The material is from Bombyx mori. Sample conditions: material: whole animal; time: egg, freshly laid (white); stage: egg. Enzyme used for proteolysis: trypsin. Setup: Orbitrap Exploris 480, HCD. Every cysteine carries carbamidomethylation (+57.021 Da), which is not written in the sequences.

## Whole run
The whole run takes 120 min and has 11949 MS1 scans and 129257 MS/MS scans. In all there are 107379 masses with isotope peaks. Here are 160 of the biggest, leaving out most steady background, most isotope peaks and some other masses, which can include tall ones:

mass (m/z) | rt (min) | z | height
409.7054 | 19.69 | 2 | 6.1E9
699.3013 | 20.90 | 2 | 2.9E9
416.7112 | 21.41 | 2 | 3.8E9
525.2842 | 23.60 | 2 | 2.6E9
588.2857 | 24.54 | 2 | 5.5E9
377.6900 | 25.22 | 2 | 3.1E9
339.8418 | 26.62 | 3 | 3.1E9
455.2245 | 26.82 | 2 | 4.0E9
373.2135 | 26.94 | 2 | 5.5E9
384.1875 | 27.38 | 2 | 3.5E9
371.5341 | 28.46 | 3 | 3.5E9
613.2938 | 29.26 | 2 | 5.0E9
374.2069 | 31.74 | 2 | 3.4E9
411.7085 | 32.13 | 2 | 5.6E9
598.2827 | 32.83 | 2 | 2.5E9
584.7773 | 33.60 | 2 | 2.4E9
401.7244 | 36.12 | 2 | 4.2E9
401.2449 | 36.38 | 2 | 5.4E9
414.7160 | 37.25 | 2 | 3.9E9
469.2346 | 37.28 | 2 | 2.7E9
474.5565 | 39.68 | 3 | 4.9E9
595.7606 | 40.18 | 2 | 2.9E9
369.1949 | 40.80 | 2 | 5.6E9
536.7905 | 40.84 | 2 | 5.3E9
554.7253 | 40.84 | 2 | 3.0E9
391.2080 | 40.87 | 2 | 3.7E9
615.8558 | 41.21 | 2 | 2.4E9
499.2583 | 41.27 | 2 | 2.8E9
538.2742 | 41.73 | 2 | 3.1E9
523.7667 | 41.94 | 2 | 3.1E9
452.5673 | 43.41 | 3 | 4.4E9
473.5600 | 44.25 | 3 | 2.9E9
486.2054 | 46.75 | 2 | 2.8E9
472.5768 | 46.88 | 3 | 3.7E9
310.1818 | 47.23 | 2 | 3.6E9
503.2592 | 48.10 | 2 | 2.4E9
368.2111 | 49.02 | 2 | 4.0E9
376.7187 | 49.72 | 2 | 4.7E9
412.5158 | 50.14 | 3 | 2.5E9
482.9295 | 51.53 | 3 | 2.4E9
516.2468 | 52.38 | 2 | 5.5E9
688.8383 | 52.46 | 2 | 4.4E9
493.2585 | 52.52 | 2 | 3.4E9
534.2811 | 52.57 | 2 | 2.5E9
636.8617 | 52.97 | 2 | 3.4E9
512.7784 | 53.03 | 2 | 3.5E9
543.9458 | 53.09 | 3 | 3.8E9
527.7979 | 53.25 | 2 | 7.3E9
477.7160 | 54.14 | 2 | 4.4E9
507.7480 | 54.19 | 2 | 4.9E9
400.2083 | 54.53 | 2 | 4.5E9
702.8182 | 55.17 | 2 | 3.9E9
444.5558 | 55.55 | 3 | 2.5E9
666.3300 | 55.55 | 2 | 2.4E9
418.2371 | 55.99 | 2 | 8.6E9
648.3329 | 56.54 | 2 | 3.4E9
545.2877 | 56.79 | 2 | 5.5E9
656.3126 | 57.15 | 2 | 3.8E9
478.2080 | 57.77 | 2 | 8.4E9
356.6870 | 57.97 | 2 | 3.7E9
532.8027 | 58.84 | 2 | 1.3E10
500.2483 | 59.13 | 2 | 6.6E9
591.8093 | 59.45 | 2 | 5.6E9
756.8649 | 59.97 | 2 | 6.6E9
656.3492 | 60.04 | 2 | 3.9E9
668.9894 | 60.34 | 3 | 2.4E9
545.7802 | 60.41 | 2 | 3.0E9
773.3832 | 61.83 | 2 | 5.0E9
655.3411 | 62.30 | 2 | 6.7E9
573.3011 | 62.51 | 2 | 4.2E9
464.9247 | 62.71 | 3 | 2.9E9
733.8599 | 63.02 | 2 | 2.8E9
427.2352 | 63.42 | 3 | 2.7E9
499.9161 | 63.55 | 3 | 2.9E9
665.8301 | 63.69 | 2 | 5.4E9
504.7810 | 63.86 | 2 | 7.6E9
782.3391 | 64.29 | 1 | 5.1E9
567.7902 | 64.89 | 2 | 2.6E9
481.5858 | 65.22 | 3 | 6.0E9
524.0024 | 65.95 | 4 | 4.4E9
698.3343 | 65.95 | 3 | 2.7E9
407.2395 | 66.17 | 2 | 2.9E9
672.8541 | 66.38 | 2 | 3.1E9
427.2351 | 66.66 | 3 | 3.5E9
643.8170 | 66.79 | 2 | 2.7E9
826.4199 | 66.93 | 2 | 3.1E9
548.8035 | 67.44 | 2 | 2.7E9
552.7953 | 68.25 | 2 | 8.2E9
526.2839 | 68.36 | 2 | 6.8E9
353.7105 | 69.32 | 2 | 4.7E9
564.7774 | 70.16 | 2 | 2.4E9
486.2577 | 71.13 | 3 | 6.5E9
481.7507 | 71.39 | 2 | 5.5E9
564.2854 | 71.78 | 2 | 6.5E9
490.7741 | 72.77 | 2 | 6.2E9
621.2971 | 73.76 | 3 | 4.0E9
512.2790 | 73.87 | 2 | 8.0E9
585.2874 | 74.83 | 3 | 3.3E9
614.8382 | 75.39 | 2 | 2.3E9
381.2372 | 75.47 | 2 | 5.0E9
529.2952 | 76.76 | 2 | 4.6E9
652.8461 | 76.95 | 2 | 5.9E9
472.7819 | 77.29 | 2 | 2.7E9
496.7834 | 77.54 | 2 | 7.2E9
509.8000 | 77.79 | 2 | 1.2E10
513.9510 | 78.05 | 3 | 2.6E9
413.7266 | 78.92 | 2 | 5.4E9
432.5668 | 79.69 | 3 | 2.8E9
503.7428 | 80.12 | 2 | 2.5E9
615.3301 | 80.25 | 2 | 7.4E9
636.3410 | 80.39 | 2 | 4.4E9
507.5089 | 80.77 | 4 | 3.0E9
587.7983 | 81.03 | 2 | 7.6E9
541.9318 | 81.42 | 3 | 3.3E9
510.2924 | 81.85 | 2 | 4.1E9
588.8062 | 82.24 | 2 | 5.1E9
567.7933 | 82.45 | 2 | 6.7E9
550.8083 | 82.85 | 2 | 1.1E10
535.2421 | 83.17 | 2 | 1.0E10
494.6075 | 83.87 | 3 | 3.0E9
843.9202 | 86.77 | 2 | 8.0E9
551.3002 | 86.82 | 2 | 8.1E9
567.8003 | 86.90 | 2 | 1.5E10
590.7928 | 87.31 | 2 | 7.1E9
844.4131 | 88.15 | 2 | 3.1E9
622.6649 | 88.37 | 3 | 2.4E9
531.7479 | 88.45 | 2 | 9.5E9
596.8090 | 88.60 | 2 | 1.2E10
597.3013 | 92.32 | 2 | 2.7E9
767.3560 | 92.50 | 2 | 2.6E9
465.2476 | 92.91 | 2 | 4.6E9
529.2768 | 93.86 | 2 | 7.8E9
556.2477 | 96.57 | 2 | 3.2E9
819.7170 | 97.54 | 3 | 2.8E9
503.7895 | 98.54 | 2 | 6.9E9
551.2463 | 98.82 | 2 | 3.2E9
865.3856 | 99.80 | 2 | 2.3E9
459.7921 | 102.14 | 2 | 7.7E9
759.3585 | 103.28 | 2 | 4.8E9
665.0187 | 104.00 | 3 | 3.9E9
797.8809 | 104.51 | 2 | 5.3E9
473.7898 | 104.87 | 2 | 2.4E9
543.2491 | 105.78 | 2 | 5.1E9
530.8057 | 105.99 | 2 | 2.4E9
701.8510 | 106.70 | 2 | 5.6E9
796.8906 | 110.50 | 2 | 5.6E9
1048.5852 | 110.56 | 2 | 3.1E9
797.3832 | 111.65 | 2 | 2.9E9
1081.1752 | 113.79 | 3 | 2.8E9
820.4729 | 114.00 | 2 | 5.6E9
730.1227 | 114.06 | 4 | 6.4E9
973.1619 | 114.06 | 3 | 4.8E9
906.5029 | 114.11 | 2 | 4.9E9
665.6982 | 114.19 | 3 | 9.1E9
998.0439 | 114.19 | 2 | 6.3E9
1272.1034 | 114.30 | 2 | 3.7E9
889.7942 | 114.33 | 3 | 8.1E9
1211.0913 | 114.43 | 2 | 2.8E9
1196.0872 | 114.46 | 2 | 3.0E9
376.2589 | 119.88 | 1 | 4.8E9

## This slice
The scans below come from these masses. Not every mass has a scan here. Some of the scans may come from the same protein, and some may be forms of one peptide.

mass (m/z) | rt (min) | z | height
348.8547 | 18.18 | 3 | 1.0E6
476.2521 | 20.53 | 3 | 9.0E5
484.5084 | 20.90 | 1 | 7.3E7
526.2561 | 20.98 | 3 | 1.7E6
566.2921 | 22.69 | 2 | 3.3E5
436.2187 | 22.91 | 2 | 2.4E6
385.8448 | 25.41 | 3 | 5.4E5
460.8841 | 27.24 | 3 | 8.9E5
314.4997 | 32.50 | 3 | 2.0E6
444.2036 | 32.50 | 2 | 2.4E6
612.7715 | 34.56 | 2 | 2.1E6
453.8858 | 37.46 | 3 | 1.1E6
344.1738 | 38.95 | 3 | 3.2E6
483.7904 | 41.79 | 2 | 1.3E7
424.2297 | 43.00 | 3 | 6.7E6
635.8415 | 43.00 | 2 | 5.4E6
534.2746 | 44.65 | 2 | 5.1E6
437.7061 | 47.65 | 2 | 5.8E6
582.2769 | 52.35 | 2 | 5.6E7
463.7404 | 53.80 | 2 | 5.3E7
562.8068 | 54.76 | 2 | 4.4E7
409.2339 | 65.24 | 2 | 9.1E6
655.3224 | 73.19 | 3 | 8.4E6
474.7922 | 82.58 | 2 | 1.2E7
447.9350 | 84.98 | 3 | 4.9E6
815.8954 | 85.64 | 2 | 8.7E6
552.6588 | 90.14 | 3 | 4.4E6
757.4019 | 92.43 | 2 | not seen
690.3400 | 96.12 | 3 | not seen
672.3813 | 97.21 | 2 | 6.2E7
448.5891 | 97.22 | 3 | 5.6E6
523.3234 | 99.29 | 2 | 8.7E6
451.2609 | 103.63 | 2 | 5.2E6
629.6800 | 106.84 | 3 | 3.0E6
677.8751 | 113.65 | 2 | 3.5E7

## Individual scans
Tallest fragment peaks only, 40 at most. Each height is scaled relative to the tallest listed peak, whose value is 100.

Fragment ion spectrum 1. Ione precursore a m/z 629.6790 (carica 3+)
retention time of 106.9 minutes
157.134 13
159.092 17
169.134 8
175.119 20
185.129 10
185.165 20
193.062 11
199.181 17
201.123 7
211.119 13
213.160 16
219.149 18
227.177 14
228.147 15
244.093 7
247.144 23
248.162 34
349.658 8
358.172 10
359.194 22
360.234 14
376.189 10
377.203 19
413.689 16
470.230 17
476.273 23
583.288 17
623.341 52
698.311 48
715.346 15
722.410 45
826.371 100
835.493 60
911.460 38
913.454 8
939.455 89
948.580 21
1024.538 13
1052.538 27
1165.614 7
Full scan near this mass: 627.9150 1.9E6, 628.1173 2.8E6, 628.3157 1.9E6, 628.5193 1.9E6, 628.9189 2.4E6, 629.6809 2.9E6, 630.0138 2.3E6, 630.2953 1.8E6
Best hit: ARPEEDQLILVFVETK
Probability correct: 0.99
Source protein: RNA helicase (A0A8R2ALD0)
Annotated peaks:
b7	826.371
b8	939.455
y7	835.493
y5	623.341
b6	698.311
y6	722.410
a8	911.460
y2	248.162
b9	1052.538
y4	476.273
int(VF)	247.144
y3-H2O	359.194
y8	948.580
int(LV-CO)	185.165
y3	377.203
int(VF-CO)	219.149
b8 2+	470.230
b5	583.288
int(LI-CO)	199.181
int(LV)	213.160
b7 2+	413.689
b2	228.147
int(LI)	227.177
b2-NH3	211.119
a9	1024.538
int(FVE)	376.189
b6 2+	349.658
b10	1165.614
int(DQ)	244.093

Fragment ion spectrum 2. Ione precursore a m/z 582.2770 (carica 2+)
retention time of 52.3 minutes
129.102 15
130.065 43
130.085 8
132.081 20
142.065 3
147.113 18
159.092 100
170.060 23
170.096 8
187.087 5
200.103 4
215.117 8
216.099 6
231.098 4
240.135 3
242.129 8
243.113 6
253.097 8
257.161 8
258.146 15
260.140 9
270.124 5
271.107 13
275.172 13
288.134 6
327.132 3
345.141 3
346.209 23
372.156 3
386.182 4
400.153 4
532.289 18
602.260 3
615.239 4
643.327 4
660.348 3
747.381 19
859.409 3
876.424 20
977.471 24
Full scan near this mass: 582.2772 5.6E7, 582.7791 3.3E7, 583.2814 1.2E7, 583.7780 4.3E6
Best hit: WTESQWAQK
Probability correct: 0.99
Source protein: Large ribosomal subunit protein eL14 (RpL14, Q5UAS4)
Annotated peaks:
W immonium	159.092
y8	977.471
y3	346.209
y7	876.424
y6	747.381
y1	147.113
y4	532.289
y2-NH3	258.146
y1-H2O	129.102
y2	275.172
a2	260.140
y1-NH3	130.085
y2-H2O	257.161
b2	288.134
int(SQ)	216.099
b2-H2O	270.124
b5-NH3	615.239
int(AQ)	200.103
int(TE)	231.098
y5-NH3	643.327
int(QWA)	386.182
y5	660.348
int(ESQ-H2O)	327.132
int(ESQ)	345.141

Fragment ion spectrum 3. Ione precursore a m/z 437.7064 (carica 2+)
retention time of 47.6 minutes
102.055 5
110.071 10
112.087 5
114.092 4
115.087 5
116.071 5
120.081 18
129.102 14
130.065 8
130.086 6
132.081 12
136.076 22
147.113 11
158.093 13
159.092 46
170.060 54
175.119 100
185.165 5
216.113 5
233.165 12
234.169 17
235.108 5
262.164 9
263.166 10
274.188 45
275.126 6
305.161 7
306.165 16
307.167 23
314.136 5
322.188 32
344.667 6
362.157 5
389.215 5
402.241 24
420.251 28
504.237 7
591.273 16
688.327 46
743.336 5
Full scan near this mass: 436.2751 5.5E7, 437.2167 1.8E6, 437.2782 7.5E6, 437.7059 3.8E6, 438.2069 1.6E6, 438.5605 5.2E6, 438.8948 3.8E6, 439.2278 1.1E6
Best hit: WPSDDVR
Probability correct: 0.98
Source protein: RNA helicase (A0A8R2ALD0)
Annotated peaks:
y1	175.119
W immonium	159.092
y6	688.327
y2	274.188
y5	591.273
y1-NH3	158.093
y4	504.237
y6 2+	344.667
y3	389.215
R-NH3 immonium	112.087

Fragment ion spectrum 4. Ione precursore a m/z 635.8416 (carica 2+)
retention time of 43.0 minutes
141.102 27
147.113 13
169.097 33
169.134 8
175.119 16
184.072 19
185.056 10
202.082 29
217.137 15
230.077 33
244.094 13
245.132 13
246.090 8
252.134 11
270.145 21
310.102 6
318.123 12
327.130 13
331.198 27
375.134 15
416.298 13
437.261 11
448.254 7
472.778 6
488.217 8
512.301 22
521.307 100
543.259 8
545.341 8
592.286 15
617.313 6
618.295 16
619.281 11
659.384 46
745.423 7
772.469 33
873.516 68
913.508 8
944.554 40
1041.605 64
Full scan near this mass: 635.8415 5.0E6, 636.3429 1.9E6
Best hit: NDPATINELRK
Probability correct: 0.99
Source protein: Ras-like GTP-binding protein Rho1 (A0A8R2AQ94)
Annotated peaks:
y9 2+	521.307
y7	873.516
y9	1041.605
y5	659.384
y8	944.554
y6	772.469
int(PA)	169.097
b2	230.077
a2	202.082
int(PA-CO)	141.102
y9-H2O 2+	512.301
int(PAT)	270.145
b3	327.130
int(NE)	244.094
y1	147.113
y3	416.298
int(PAT-H2O)	252.134
y7 2+	437.261
y4	545.341
y8 2+	472.778
b3-NH3	310.102

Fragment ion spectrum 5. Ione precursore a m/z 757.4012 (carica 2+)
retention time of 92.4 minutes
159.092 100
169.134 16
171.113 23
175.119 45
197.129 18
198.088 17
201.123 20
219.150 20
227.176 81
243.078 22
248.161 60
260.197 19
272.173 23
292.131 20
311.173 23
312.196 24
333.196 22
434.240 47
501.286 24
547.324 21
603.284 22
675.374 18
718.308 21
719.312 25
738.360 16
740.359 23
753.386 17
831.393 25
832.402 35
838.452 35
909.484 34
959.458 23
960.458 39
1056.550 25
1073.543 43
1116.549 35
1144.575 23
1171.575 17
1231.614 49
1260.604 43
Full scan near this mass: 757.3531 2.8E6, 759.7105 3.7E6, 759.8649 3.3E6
Best hit: unidentified

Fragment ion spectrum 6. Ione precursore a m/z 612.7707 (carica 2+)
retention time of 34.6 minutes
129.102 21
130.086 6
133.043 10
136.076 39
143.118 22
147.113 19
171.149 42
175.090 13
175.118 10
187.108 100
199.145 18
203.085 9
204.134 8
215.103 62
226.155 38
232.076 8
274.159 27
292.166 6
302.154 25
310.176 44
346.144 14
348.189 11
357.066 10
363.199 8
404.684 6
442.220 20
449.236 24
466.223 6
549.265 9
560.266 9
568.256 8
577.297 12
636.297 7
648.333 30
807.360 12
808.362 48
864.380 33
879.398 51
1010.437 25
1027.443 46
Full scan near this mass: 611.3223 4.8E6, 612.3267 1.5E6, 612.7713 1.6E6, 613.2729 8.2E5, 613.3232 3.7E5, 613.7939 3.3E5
Best hit: DVMACAQTGSGK
Probability correct: 0.99
Source protein: RNA helicase (A0A8R2ALD0)
Annotated peaks:
a2	187.108
b2	215.103
y9	879.398
y8	808.362
y7	648.333
int(VMA)	302.154
y10	1010.437
y5	449.236
y1-H2O	129.102
y1	147.113
b3	346.144
int(MA-CO)	175.090
y6	577.297
y4	348.189
C(cam) immonium	133.043
y6-NH3	560.266
int(MA)	203.085
int(AC)	232.076
y2	204.134
y8 2+	404.684
y1-NH3	130.086
Likely interfering peptide: VVYGGNSADSTR (2+), giving y1 175.118, b2 199.145, y3 363.199, y5 549.265, y6 636.297, y8 807.360, y9 864.380, y10 1027.443

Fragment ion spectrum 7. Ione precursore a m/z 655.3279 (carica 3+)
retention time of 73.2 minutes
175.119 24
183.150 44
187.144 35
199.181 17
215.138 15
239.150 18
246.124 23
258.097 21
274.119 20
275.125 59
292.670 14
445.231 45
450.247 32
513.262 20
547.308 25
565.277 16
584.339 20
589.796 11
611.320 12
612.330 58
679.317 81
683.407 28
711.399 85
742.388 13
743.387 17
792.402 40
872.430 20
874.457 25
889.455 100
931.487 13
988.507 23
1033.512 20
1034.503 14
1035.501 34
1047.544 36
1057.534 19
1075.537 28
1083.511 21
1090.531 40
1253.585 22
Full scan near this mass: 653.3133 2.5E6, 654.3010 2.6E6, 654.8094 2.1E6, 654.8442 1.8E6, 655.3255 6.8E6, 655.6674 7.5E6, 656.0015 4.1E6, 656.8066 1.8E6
Best hit: VRPCVVYGGSPINDQFR
Probability correct: 0.90
Source protein: RNA helicase (A0A8R2ALD0)
Annotated peaks:
y7	889.455
b6	711.399
y5	679.317
b5	612.330
y7 2+	445.231
y10	1090.531
y6	792.402
a10	1047.544
y3	450.247
a6	683.407
b10	1075.537
b7	874.457
y1	175.119
b9	988.507
y11	1253.585
y7-NH3	872.430
b4	513.262
y9	1033.512
a5	584.339
b10-H2O	1057.534
b2-NH3	239.150
y4	565.277
b8	931.487

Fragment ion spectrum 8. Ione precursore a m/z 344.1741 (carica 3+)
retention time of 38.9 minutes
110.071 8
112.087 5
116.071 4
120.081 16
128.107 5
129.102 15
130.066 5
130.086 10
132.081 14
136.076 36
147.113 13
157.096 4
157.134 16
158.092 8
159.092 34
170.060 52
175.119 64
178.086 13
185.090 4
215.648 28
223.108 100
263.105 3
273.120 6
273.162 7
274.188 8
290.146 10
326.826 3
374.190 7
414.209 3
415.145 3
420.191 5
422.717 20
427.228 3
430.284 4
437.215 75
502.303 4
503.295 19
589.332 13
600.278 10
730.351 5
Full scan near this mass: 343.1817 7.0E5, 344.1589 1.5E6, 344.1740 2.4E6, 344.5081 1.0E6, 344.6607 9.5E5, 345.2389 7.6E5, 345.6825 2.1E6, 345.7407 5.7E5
Relative to scan 3, the neutral mass is about 156.10 Da heavier. Recurring here: scan 3's y1. Moved by the same mass, divided by the ion's charge: scan 3's y2 to 430.284 (y3 here), y6 2+ to 422.717 (y7 2+ here).
Best hit: WPSDDVRR
Probability correct: 0.99
Source protein: RNA helicase (A0A8R2ALD0)
Annotated peaks:
y1	175.119
W immonium	159.092
y3 2+	215.648
y7 2+	422.717
y1-NH3	158.092
y4 2+	273.162
y6 2+	374.190
R-NH3 immonium	112.087
y6-NH3	730.351
b7-NH3 2+	420.191
y3	430.284
int(PSDD)	415.145
y7-NH3 2+	414.209

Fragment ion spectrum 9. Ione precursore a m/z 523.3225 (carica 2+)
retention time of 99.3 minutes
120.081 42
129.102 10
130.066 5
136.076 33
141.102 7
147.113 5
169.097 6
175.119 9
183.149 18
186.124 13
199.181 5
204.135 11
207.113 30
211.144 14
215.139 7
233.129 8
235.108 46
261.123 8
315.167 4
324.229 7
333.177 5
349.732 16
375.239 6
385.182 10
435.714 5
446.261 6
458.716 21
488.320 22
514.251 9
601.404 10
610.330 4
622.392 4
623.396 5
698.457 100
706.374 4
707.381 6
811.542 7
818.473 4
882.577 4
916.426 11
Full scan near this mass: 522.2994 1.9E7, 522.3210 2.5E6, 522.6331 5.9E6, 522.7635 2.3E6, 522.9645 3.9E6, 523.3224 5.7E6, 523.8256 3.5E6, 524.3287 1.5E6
Best hit: YAIPIILSR
Probability correct: 0.99
Source protein: RNA helicase (A0A8R2ALD0)
Annotated peaks:
y6	698.457
b2	235.108
Y immonium	136.076
a2	207.113
y4	488.320
int(IP-CO)	183.149
y6 2+	349.732
int(IP)	211.144
y5	601.404
y1	175.119
int(IPI)	324.229
y7	811.542
y3	375.239
y8	882.577

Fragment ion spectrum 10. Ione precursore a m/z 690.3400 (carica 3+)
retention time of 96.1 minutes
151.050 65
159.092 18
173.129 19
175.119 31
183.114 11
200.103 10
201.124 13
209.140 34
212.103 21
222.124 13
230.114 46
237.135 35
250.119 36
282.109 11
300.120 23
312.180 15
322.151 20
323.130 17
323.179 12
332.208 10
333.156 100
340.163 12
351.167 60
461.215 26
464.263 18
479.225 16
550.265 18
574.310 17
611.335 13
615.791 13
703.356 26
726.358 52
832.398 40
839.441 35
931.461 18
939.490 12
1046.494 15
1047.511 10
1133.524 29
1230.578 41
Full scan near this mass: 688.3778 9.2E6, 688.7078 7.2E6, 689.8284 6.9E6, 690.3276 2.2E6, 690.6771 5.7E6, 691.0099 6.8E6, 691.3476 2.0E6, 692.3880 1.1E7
Best hit: HVINFDLPSDVEEYVHR
Probability correct: 0.99
Source protein: RNA helicase (A0A8R2ALD0)
Annotated peaks:
b6	726.358
y10	1230.578
y6	832.398
b7	839.441
b2	237.135
a2	209.140
y1	175.119
y9	1133.524
y5	703.356
int(PSD)	300.120
y7	931.461
b4	464.263
y4	574.310
y8	1046.494
y2	312.180
y10 2+	615.791
b5	611.335
int(PSD-H2O)	282.109
b3-H2O	332.208

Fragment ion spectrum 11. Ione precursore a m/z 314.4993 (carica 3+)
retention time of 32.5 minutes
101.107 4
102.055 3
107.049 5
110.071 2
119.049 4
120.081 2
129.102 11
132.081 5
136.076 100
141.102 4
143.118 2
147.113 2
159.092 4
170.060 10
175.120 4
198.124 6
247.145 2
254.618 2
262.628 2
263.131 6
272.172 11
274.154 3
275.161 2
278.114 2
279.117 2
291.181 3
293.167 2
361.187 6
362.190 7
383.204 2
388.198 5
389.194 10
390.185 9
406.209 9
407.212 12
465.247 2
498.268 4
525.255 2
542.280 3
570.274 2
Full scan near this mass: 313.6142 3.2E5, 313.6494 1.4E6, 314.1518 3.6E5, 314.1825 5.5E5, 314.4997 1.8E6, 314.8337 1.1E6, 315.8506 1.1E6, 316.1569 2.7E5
Best hit: WKEPEPR
Probability correct: 0.90
Source protein: RNA helicase (A0A8R2ALD0)
Annotated peaks:
y2	272.172
y4	498.268
y1	175.120
K immonium	101.107
W immonium	159.092
E immonium	102.055
y3-H2O	383.204
b4-NH3 2+	262.628

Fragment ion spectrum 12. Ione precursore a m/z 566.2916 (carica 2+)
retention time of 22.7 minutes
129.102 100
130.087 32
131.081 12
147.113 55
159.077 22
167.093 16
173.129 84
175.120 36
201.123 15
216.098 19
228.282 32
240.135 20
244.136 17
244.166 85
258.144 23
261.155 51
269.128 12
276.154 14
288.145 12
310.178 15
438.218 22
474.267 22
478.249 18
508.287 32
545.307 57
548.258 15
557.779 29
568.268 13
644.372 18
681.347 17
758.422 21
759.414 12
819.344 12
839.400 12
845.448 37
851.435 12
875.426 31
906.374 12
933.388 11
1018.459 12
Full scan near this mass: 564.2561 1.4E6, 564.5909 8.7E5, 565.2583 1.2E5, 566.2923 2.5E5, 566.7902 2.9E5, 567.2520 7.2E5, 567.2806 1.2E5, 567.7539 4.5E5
Best hit: ASQSNVANVNK
Probability correct: 0.99
Source protein: RRM domain-containing protein (A0A8R2ARG4)
Annotated peaks:
y1-H2O	129.102
y5	545.307
y1	147.113
y2	261.155
y8	845.448
y1-NH3	130.087
prec-NH3 2+	557.779
y4	474.267
b2	159.077
y7	758.422
y9-H2O 2+	478.249
y6	644.372
a2	131.081
b3-H2O	269.128

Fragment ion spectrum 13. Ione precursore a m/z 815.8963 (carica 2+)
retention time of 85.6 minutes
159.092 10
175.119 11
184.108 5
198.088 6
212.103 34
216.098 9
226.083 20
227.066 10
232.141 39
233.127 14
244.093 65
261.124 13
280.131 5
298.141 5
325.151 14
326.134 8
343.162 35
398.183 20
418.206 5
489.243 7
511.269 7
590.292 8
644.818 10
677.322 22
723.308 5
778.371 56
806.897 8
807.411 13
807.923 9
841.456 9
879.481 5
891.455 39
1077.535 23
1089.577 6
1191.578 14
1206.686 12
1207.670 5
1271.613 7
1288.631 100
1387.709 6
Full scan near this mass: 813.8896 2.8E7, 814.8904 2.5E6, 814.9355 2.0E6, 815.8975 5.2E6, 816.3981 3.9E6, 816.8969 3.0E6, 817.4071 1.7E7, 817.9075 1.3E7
Best hit: QDVPNWLTSTAADGR
Probability correct: 0.99
Source protein: RNA helicase (A0A8R2ALD0)
Annotated peaks:
y12	1288.631
b2	244.093
y8	778.371
y2	232.141
y9	891.455
b3	343.162
int(PN)	212.103
y10	1077.535
y7	677.322
b2-H2O	226.083
int(PNW)	398.183
b3-H2O	325.151
y11	1191.578
y1	175.119
b2-NH3	227.066
W immonium	159.092
y12 2+	644.818
a2	216.098
y6	590.292
b3-NH3	326.134
prec-H2O 2+	806.897
y5	489.243
y12-NH3	1271.613
int(PNWL)	511.269
y13	1387.709
y4	418.206
b6-NH3	723.308
int(PN-CO)	184.108

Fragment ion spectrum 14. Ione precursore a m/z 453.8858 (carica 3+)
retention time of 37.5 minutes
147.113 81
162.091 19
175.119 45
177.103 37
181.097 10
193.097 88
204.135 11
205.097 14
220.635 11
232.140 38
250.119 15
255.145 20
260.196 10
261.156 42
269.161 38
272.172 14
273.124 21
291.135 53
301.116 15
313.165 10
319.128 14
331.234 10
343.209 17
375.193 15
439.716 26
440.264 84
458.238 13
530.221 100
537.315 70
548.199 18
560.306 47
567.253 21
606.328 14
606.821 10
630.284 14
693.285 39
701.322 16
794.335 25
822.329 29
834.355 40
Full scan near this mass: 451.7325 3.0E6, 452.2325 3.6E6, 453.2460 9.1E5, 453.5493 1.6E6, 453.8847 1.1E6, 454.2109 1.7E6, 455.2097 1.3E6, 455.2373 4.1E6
Best hit: REEDYEPPAPR picked at isotope +1
Probability correct: 0.99
Source protein: RNA helicase (A0A8R2ALD0)
Annotated peaks:
b4	530.221
y4	440.264
y5	537.315
y1	175.119
b5	693.285
y5 2+	269.161
b6	822.329
a6	794.335
y2-NH3	255.145
y3	343.209
y2	272.172
y4 2+	220.635

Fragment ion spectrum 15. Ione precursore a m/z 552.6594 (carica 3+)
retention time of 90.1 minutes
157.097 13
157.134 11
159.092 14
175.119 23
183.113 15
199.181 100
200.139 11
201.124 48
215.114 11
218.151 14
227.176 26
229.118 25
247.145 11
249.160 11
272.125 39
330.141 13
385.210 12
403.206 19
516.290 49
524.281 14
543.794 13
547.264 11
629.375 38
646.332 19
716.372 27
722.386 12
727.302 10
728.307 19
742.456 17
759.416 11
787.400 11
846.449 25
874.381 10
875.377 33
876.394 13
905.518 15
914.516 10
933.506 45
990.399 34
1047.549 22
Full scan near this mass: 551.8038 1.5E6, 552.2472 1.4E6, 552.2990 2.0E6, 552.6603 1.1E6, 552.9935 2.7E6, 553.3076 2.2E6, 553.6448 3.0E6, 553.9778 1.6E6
Best hit: VKPNQALYLIINNR
Probability correct: 0.90
Source protein: Uncharacterized protein (A0A8R2C8R6)
Annotated peaks:
y4	516.290
y5	629.375
y1	175.119
y3	403.206
y6	742.456
y7	905.518
b8	914.516

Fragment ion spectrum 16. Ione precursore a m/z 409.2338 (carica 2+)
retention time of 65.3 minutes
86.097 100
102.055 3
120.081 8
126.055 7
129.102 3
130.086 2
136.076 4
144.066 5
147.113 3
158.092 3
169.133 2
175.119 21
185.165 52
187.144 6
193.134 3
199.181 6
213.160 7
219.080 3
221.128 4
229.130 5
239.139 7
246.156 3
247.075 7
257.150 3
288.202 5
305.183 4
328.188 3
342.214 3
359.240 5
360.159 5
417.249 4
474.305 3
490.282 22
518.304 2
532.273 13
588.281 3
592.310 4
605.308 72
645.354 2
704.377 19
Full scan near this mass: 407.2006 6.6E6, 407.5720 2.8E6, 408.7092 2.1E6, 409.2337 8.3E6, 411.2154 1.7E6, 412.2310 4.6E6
Best hit: LVDMLAR
Probability correct: 0.99
Source protein: RNA helicase (A0A8R2ALD0)
Annotated peaks:
L/I immonium	86.097
y5	605.308
a2	185.165
y4	490.282
y1	175.119
y6	704.377
int(DM)	247.075
b2	213.160
y3	359.240
y2-NH3	229.130
int(DML)	360.159
y1-NH3	158.092
b3	328.188
y5-NH3	588.281
y3-NH3	342.214
int(DM-CO)	219.080
y2	246.156

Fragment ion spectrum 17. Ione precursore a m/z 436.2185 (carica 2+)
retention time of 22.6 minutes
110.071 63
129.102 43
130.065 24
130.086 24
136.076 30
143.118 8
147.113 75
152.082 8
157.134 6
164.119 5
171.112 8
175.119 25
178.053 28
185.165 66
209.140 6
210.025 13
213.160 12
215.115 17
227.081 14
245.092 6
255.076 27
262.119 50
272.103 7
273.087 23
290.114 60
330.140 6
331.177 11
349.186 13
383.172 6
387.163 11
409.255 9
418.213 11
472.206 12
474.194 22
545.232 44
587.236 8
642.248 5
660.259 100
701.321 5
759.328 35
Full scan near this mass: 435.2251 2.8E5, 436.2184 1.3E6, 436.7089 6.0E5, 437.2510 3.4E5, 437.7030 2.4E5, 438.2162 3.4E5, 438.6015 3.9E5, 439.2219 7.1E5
Best hit: VALDHCR picked at isotope +1
Probability correct: 0.50
Source protein: RNA helicase (A0A8R2ALD0), if the peptide is right
Annotated peaks:
H immonium	110.071
y1	175.119
y3	472.206
a2	143.118
y4	587.236
b2	171.112

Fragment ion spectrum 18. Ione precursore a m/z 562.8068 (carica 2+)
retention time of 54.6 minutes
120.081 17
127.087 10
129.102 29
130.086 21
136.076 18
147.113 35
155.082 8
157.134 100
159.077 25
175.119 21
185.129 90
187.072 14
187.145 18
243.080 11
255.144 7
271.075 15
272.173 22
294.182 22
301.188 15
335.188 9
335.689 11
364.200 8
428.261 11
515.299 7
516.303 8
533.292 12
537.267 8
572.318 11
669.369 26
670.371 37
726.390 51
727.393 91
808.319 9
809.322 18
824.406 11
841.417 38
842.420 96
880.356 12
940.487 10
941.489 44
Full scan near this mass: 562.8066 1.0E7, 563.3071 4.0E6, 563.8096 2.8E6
Best hit: ALVDGPGSGVPR
Probability correct: 0.99
Source protein: Large ribosomal subunit protein eL14 (RpL14, Q5UAS4)
Annotated peaks:
a2	157.134
b2	185.129
y8	726.390
y9	841.417
y7	669.369
y2	272.173
y1	175.119
y4	428.261
y6	572.318
int(GP-CO)	127.087
y10	940.487
y7 2+	335.188
int(GP)	155.082
y2-NH3	255.144
y5	515.299

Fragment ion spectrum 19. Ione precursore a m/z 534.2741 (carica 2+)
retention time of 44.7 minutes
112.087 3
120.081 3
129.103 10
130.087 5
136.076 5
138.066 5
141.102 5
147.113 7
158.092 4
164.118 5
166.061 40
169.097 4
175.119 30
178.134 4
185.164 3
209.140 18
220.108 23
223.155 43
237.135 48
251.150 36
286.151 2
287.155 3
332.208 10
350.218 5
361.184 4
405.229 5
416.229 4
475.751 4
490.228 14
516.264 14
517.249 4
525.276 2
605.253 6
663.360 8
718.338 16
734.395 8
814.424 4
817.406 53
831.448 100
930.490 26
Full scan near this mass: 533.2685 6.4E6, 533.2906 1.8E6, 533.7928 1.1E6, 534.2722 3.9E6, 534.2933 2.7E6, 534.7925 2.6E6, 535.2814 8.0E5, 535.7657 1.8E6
Best hit: HLVLDEADR
Probability correct: 0.90
Source protein: RNA helicase (A0A8R2ALD0)
Annotated peaks:
y7	817.406
a2	223.155
b2	251.150
y1	175.119
y8	930.490
y6	718.338
y4	490.228
b3-H2O	332.208
y5	605.253
b3	350.218
y3	361.184
y1-NH3	158.092
R-NH3 immonium	112.087
prec-H2O 2+	525.276

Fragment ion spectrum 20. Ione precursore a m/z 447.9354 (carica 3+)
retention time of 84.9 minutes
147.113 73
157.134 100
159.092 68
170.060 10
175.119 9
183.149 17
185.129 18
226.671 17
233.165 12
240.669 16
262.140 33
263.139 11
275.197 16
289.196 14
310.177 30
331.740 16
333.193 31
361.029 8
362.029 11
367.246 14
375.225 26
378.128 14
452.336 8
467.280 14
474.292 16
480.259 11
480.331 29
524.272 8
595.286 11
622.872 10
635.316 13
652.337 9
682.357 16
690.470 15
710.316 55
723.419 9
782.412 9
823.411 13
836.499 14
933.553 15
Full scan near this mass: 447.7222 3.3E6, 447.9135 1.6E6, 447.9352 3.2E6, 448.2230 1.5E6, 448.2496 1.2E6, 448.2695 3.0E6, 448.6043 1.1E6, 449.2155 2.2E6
Best hit: IRLLPPYLGGDK
Probability correct: 0.30
Source protein: RRM domain-containing protein (A0A8R2ARG4), if the peptide is right
Annotated peaks:
y1	147.113
y2	262.140
b6	690.470
b7-NH3	836.499
y6-NH3	635.316
y9 2+	480.259
y6	652.337

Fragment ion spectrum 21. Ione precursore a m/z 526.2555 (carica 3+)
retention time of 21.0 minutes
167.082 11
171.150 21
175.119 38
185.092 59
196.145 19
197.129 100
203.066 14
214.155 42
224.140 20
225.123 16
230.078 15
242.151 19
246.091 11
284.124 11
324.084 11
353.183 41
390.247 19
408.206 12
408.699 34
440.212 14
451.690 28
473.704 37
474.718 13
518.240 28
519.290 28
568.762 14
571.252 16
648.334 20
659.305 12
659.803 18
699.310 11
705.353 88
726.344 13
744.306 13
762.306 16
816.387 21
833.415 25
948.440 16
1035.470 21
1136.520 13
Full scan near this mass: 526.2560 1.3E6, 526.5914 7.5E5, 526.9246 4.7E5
Best hit: QLQATSDQGEESKR
Probability correct: 0.99
Source protein: RNA helicase (A0A8R2ALD0)
Annotated peaks:
y6	705.353
a2	214.155
y6 2+	353.183
y1	175.119
y7-NH3 2+	408.699
y9 2+	518.240
y4	519.290
y7	833.415
y9	1035.470
y7-NH3	816.387
b2-H2O	224.140
y5	648.334
y3	390.247
b2	242.151
y12-NH3 2+	659.803
y8	948.440
b2-NH3	225.123
y10 2+	568.762
int(SD)	203.066
y10	1136.520
y8 2+	474.718
b7-H2O	726.344
y12-H2O 2+	659.305
y7-H2O 2+	408.206

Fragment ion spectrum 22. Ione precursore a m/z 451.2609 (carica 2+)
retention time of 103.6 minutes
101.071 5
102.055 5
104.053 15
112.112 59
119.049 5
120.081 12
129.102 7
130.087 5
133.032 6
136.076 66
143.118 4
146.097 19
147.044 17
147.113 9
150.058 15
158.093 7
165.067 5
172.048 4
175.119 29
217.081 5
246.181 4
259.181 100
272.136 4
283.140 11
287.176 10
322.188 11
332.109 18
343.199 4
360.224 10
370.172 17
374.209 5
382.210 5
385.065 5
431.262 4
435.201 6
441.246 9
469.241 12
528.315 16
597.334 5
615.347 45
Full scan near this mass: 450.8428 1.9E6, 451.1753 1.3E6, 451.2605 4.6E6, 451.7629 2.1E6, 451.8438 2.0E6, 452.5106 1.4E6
Best hit: not identified

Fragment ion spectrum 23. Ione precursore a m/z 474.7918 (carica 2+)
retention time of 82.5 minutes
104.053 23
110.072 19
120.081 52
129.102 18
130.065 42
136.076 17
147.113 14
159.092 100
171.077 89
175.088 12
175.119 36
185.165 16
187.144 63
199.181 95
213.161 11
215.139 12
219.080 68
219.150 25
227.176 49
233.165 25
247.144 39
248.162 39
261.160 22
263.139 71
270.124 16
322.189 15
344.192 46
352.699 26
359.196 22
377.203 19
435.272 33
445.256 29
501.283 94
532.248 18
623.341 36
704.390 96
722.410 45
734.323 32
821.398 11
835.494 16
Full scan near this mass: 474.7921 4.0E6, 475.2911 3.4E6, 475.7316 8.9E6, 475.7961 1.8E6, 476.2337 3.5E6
Compared with scan 1, the neutral mass is about 938.45 Da lighter. The peaks in common include that scan's y2, y3, y5, y6 and y7.
Best hit: ILVFVETK
Probability correct: 0.99
Source protein: RNA helicase (A0A8R2ALD0)
Annotated peaks:
a2	199.181
F immonium	120.081
b2	227.176
y6	722.410
y2	248.162
y5	623.341
y3-H2O	359.196
y3	377.203
y1-H2O	129.102
y7	835.494
y1	147.113

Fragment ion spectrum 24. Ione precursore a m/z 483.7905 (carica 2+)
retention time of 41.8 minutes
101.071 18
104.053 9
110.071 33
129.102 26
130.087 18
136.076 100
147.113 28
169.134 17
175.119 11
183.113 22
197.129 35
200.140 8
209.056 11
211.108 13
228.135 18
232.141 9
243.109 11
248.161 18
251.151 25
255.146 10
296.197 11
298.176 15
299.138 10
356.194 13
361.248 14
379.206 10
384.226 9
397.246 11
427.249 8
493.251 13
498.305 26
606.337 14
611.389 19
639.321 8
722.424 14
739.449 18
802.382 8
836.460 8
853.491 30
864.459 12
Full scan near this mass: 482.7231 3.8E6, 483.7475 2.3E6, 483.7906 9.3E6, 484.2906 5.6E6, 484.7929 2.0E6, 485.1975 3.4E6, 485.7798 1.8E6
Best hit: LNQLHLTK
Probability correct: 0.99
Source protein: Large ribosomal subunit protein eL14 (RpL14, Q5UAS4)
Annotated peaks:
H immonium	110.071
y7	853.491
y1	147.113
y4	498.305
y1-H2O	129.102
int(LH)	251.151
y5	611.389
Q immonium	101.071
y6	739.449
y2	248.161
y1-NH3	130.087
b2	228.135
b5	606.337
y6-NH3	722.424
y3	361.248
b3	356.194
b2-NH3	211.108
int(NQLH)	493.251
int(NQ)	243.109
int(QLH)	379.206
y7-NH3	836.460
a2	200.140
y7 2+	427.249

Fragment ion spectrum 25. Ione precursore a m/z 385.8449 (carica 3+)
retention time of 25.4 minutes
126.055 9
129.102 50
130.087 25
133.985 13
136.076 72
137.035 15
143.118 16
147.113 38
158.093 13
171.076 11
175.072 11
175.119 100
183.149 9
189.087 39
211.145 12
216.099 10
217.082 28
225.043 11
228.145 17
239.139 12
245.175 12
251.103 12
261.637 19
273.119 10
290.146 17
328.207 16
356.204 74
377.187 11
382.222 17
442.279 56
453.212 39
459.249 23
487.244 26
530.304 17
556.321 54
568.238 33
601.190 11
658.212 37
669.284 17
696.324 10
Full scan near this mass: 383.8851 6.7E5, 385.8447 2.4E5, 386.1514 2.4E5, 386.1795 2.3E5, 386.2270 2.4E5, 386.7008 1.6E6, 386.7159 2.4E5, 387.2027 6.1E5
Best hit: RAQMTDYDR
Probability correct: 0.99
Source protein: Large ribosomal subunit protein eL14 (RpL14, Q5UAS4)
Annotated peaks:
y1	175.119
b3	356.204
Y immonium	136.076
int(TD-CO)	189.087
y3	453.212
y4	568.238
int(TD)	217.082
b4	487.244
a4	459.249
b2	228.145
y5	669.284
y2	290.146
a3	328.207
y1-NH3	158.093
y2-NH3	273.119

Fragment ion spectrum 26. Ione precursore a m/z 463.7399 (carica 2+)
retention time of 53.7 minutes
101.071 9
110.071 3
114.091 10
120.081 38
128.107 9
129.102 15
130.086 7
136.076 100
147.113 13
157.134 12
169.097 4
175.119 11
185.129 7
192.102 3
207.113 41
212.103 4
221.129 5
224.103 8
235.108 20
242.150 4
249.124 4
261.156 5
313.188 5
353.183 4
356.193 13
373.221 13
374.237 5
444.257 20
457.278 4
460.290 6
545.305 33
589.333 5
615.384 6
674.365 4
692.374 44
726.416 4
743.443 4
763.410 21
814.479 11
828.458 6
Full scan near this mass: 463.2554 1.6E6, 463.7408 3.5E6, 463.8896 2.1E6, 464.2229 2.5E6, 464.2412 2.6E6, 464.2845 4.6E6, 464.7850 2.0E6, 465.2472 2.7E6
Best hit: YAFTAPTR
Probability correct: 0.99
Source protein: Large ribosomal subunit protein eL14 (RpL14, Q5UAS4)
Annotated peaks:
Y immonium	136.076
y6	692.374
a2	207.113
F immonium	120.081
y5	545.305
y7	763.410
b2	235.108
y4	444.257
y3	373.221
y3-NH3	356.193
y1	175.119
int(FT-CO)	221.129
y6-H2O	674.365
int(AP)	169.097
int(FT)	249.124

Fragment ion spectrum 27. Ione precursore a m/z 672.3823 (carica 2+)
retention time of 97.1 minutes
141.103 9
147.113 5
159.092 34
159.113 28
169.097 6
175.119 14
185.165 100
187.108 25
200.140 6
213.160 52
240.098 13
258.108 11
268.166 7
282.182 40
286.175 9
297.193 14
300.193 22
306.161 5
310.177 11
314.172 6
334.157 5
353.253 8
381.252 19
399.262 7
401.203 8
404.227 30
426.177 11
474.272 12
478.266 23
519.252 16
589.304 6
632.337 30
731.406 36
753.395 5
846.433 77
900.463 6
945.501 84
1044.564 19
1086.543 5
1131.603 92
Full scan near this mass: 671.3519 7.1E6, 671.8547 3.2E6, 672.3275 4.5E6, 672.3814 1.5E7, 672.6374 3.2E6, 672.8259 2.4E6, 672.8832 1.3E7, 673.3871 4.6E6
Best hit: LVSVVDVIDQTR
Probability correct: 0.99
Source protein: Large ribosomal subunit protein eL14 (RpL14, Q5UAS4)
Annotated peaks:
a2	185.165
y10	1131.603
y8	945.501
y7	846.433
b2	213.160
b3-H2O	282.182
y6	731.406
y3	404.227
y5	632.337
int(VS-CO)	159.113
int(VS)	187.108
b3	300.193
y9	1044.564
b4-H2O	381.252
y4	519.252
y1	175.119
int(VSV)	286.175
int(SVVD)	401.203
b4	399.262
int(VSV-H2O)	268.166
int(VS-H2O)	169.097
int(VVD)	314.172

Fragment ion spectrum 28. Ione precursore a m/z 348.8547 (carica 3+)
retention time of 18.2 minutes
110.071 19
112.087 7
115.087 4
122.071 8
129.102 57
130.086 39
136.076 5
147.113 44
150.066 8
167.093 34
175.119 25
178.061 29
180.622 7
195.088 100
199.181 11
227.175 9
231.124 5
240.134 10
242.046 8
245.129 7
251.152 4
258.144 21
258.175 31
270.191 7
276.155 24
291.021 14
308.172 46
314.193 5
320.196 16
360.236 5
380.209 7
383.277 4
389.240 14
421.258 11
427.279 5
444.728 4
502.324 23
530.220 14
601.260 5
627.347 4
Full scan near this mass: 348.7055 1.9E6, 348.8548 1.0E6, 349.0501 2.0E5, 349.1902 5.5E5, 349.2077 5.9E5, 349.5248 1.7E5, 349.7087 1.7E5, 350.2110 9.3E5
Best hit: EREDALRR
Probability correct: 0.90
Source protein: RNA helicase (A0A8R2ALD0)
Annotated peaks:
y4 2+	258.175
y1	175.119
b4	530.220
y6 2+	380.209
R-NH3 immonium	112.087
y2-NH3	314.193
y3-NH3	427.279
b5	601.260

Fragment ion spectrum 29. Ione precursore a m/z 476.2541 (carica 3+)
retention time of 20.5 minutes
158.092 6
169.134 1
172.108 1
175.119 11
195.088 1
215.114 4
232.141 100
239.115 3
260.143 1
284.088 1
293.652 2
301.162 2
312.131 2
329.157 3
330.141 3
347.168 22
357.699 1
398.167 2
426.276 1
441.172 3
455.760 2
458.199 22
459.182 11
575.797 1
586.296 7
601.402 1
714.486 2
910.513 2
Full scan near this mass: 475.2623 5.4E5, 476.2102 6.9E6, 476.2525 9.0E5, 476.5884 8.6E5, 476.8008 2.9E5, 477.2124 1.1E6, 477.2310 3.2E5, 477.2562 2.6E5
Best hit: MKQEPVKPQEGR
Probability correct: 0.99
Source protein: Ras-like GTP-binding protein Rho1 (A0A8R2AQ94)
Annotated peaks:
y2	232.141
y1	175.119
y5	586.296
y1-NH3	158.092
y2-NH3	215.114
y8	910.513
y8 2+	455.760
y5 2+	293.652
y10-NH3 2+	575.797
y6 2+	357.699
b2	260.143

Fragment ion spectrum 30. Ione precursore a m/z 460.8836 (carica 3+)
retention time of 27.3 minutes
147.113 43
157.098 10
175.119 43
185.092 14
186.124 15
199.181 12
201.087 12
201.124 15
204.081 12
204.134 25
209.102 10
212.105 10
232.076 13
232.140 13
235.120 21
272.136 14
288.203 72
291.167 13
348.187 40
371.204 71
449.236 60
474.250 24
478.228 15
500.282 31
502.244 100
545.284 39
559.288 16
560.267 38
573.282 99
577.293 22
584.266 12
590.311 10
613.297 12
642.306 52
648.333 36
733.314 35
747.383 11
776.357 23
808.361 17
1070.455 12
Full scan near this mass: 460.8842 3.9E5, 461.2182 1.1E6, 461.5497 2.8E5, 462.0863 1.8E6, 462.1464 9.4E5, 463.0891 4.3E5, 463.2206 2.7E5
Relative to scan 6, this peptide measures about 156.10 Da heavier. Shared peaks include scan 6's y1, y2, y4, y5, y6, y7 and y8. Moved by the same mass: scan 6's b2 to 371.204 (b3 here), b3 to 502.244 (b4 here).
Best hit: RDVMACAQTGSGK
Probability correct: 0.99
Source protein: RNA helicase (A0A8R2ALD0)
Annotated peaks:
b4	502.244
b5	573.282
b3	371.204
y5	449.236
y1	147.113
y4	348.187
a5	545.284
y6-NH3	560.267
y7	648.333
b6	733.314
y2	204.134
a4	474.250
y6	577.293
y8	808.361
y6-H2O	559.288
y2-H2O	186.124
b2	272.136
int(AC)	232.076
y3	291.167
int(AC-CO)	204.081

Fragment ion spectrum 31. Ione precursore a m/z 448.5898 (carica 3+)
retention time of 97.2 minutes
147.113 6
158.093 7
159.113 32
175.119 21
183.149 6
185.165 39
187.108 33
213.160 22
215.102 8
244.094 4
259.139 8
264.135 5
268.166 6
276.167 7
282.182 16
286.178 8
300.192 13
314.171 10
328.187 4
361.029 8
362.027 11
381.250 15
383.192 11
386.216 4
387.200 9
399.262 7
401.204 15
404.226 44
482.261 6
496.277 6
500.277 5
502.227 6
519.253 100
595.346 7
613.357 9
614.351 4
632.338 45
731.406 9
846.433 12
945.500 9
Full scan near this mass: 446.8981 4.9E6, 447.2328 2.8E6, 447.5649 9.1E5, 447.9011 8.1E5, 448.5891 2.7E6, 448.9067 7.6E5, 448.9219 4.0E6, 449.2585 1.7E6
The same neutral mass as scan 27, at another charge and at about the same time. Recurring here: scan 27's b4, y1, y3, y4, y5, y6, y7 and y8.
Best hit: LVSVVDVIDQTR
Probability correct: 0.99
Source protein: Large ribosomal subunit protein eL14 (RpL14, Q5UAS4)
Annotated peaks:
y4	519.253
y5	632.338
y3	404.226
a2	185.165
int(VS)	187.108
int(VS-CO)	159.113
b2	213.160
y1	175.119
b3-H2O	282.182
int(SVVD)	401.204
b4-H2O	381.250
b3	300.192
y7	846.433
int(VVD)	314.171
y6	731.406
b6	613.357
y8	945.500
y3-NH3	387.200
int(VD)	215.102
int(VSV)	286.178
y2-NH3	259.139
b4	399.262
y2	276.167
b6-H2O	595.346
y1-NH3	158.093
int(VSV-H2O)	268.166
y4-NH3	502.227
int(DQ)	244.094
y3-H2O	386.216
int(DVI)	328.187

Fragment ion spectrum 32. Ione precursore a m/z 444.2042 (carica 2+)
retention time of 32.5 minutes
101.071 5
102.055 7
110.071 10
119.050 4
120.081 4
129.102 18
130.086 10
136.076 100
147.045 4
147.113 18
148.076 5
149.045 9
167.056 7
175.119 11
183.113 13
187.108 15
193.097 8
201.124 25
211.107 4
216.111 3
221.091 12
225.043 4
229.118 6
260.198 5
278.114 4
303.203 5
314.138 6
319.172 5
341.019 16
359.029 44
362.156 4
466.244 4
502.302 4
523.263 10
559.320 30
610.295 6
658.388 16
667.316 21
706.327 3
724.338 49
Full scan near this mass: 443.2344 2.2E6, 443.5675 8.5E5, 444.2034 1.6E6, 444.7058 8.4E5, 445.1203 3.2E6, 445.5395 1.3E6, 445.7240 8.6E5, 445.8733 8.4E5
Best hit: YGGSGFGSR
Probability correct: 0.99
Source protein: RNA helicase (A0A8R2ALD0)
Annotated peaks:
Y immonium	136.076
y8	724.338
y7	667.316
b2	221.091
y1	175.119
y5	523.263
a2	193.097
y6	610.295
y3	319.172
F immonium	120.081
b3	278.114
y4	466.244
y8-H2O	706.327

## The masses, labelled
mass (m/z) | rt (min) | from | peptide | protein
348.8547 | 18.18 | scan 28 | EREDALRR | RNA helicase (A0A8R2ALD0)
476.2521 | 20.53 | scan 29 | MKQEPVKPQEGR | Ras-like GTP-binding protein Rho1 (A0A8R2AQ94)
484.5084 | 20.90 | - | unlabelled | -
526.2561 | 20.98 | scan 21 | QLQATSDQGEESKR | RNA helicase (A0A8R2ALD0)
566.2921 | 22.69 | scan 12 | ASQSNVANVNK | RRM domain-containing protein (A0A8R2ARG4)
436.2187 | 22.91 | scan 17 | VALDHCR picked at isotope +1 (uncertain) | RNA helicase (A0A8R2ALD0), if the peptide is right
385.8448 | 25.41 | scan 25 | RAQMTDYDR | RpL14
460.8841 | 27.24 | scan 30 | RDVMACAQTGSGK | RNA helicase (A0A8R2ALD0)
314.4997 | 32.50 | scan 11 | WKEPEPR | RNA helicase (A0A8R2ALD0)
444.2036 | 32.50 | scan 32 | YGGSGFGSR | RNA helicase (A0A8R2ALD0)
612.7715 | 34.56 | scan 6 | DVMACAQTGSGK | RNA helicase (A0A8R2ALD0)
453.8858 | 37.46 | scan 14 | REEDYEPPAPR picked at isotope +1 | RNA helicase (A0A8R2ALD0)
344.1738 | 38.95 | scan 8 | WPSDDVRR | RNA helicase (A0A8R2ALD0)
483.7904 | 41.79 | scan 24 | LNQLHLTK | RpL14
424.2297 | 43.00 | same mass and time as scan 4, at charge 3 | NDPATINELRK | Ras-like GTP-binding protein Rho1 (A0A8R2AQ94)
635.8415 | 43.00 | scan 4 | NDPATINELRK | Ras-like GTP-binding protein Rho1 (A0A8R2AQ94)
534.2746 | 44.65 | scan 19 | HLVLDEADR | RNA helicase (A0A8R2ALD0)
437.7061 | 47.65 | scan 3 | WPSDDVR | RNA helicase (A0A8R2ALD0)
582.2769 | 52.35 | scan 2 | WTESQWAQK | RpL14
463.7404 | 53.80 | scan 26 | YAFTAPTR | RpL14
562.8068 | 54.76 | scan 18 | ALVDGPGSGVPR | RpL14
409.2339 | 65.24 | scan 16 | LVDMLAR | RNA helicase (A0A8R2ALD0)
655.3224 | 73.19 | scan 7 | VRPCVVYGGSPINDQFR | RNA helicase (A0A8R2ALD0)
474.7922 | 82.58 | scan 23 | ILVFVETK | RNA helicase (A0A8R2ALD0)
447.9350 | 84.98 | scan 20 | IRLLPPYLGGDK (only a guess) | RRM domain-containing protein (A0A8R2ARG4), if the peptide is right
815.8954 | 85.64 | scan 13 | QDVPNWLTSTAADGR | RNA helicase (A0A8R2ALD0)
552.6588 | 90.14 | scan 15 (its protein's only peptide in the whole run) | VKPNQALYLIINNR | Uncharacterized protein (A0A8R2C8R6) (rests on one peptide)
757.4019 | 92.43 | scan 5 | unlabelled | -
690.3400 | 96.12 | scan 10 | HVINFDLPSDVEEYVHR | RNA helicase (A0A8R2ALD0)
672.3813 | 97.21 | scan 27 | LVSVVDVIDQTR | RpL14
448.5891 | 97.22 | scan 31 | LVSVVDVIDQTR | RpL14
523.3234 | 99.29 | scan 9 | YAIPIILSR | RNA helicase (A0A8R2ALD0)
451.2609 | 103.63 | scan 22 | unlabelled | -
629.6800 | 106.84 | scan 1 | ARPEEDQLILVFVETK | RNA helicase (A0A8R2ALD0)
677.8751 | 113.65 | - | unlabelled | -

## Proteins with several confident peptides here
- Scans 1, 3, 6, 7, 8, 9, 10, 11, 13, 14, 16, 19, 21, 23, 28, 30 and 32: 17 peptides of RNA helicase (A0A8R2ALD0). These scans cover residues 40-53, 144-154, 158-164, 173-180, 263-284, 343-359, 375-381, 391-399, 492-507, 535-542, 568-584, 621-635 and 652-660 of its 714 residues. Scan 17 may belong here too.
- Scans 2, 18, 24, 25, 26, 27 and 31: 6 peptides of Large ribosomal subunit protein eL14 (RpL14, Q5UAS4). These scans cover residues 24-47, 52-59, 64-71, 86-94 and 101-109 of its 165 residues.
- Scans 4 and 29: 2 peptides of Ras-like GTP-binding protein Rho1 (A0A8R2AQ94). These scans cover residues 135-157 of its 204 residues.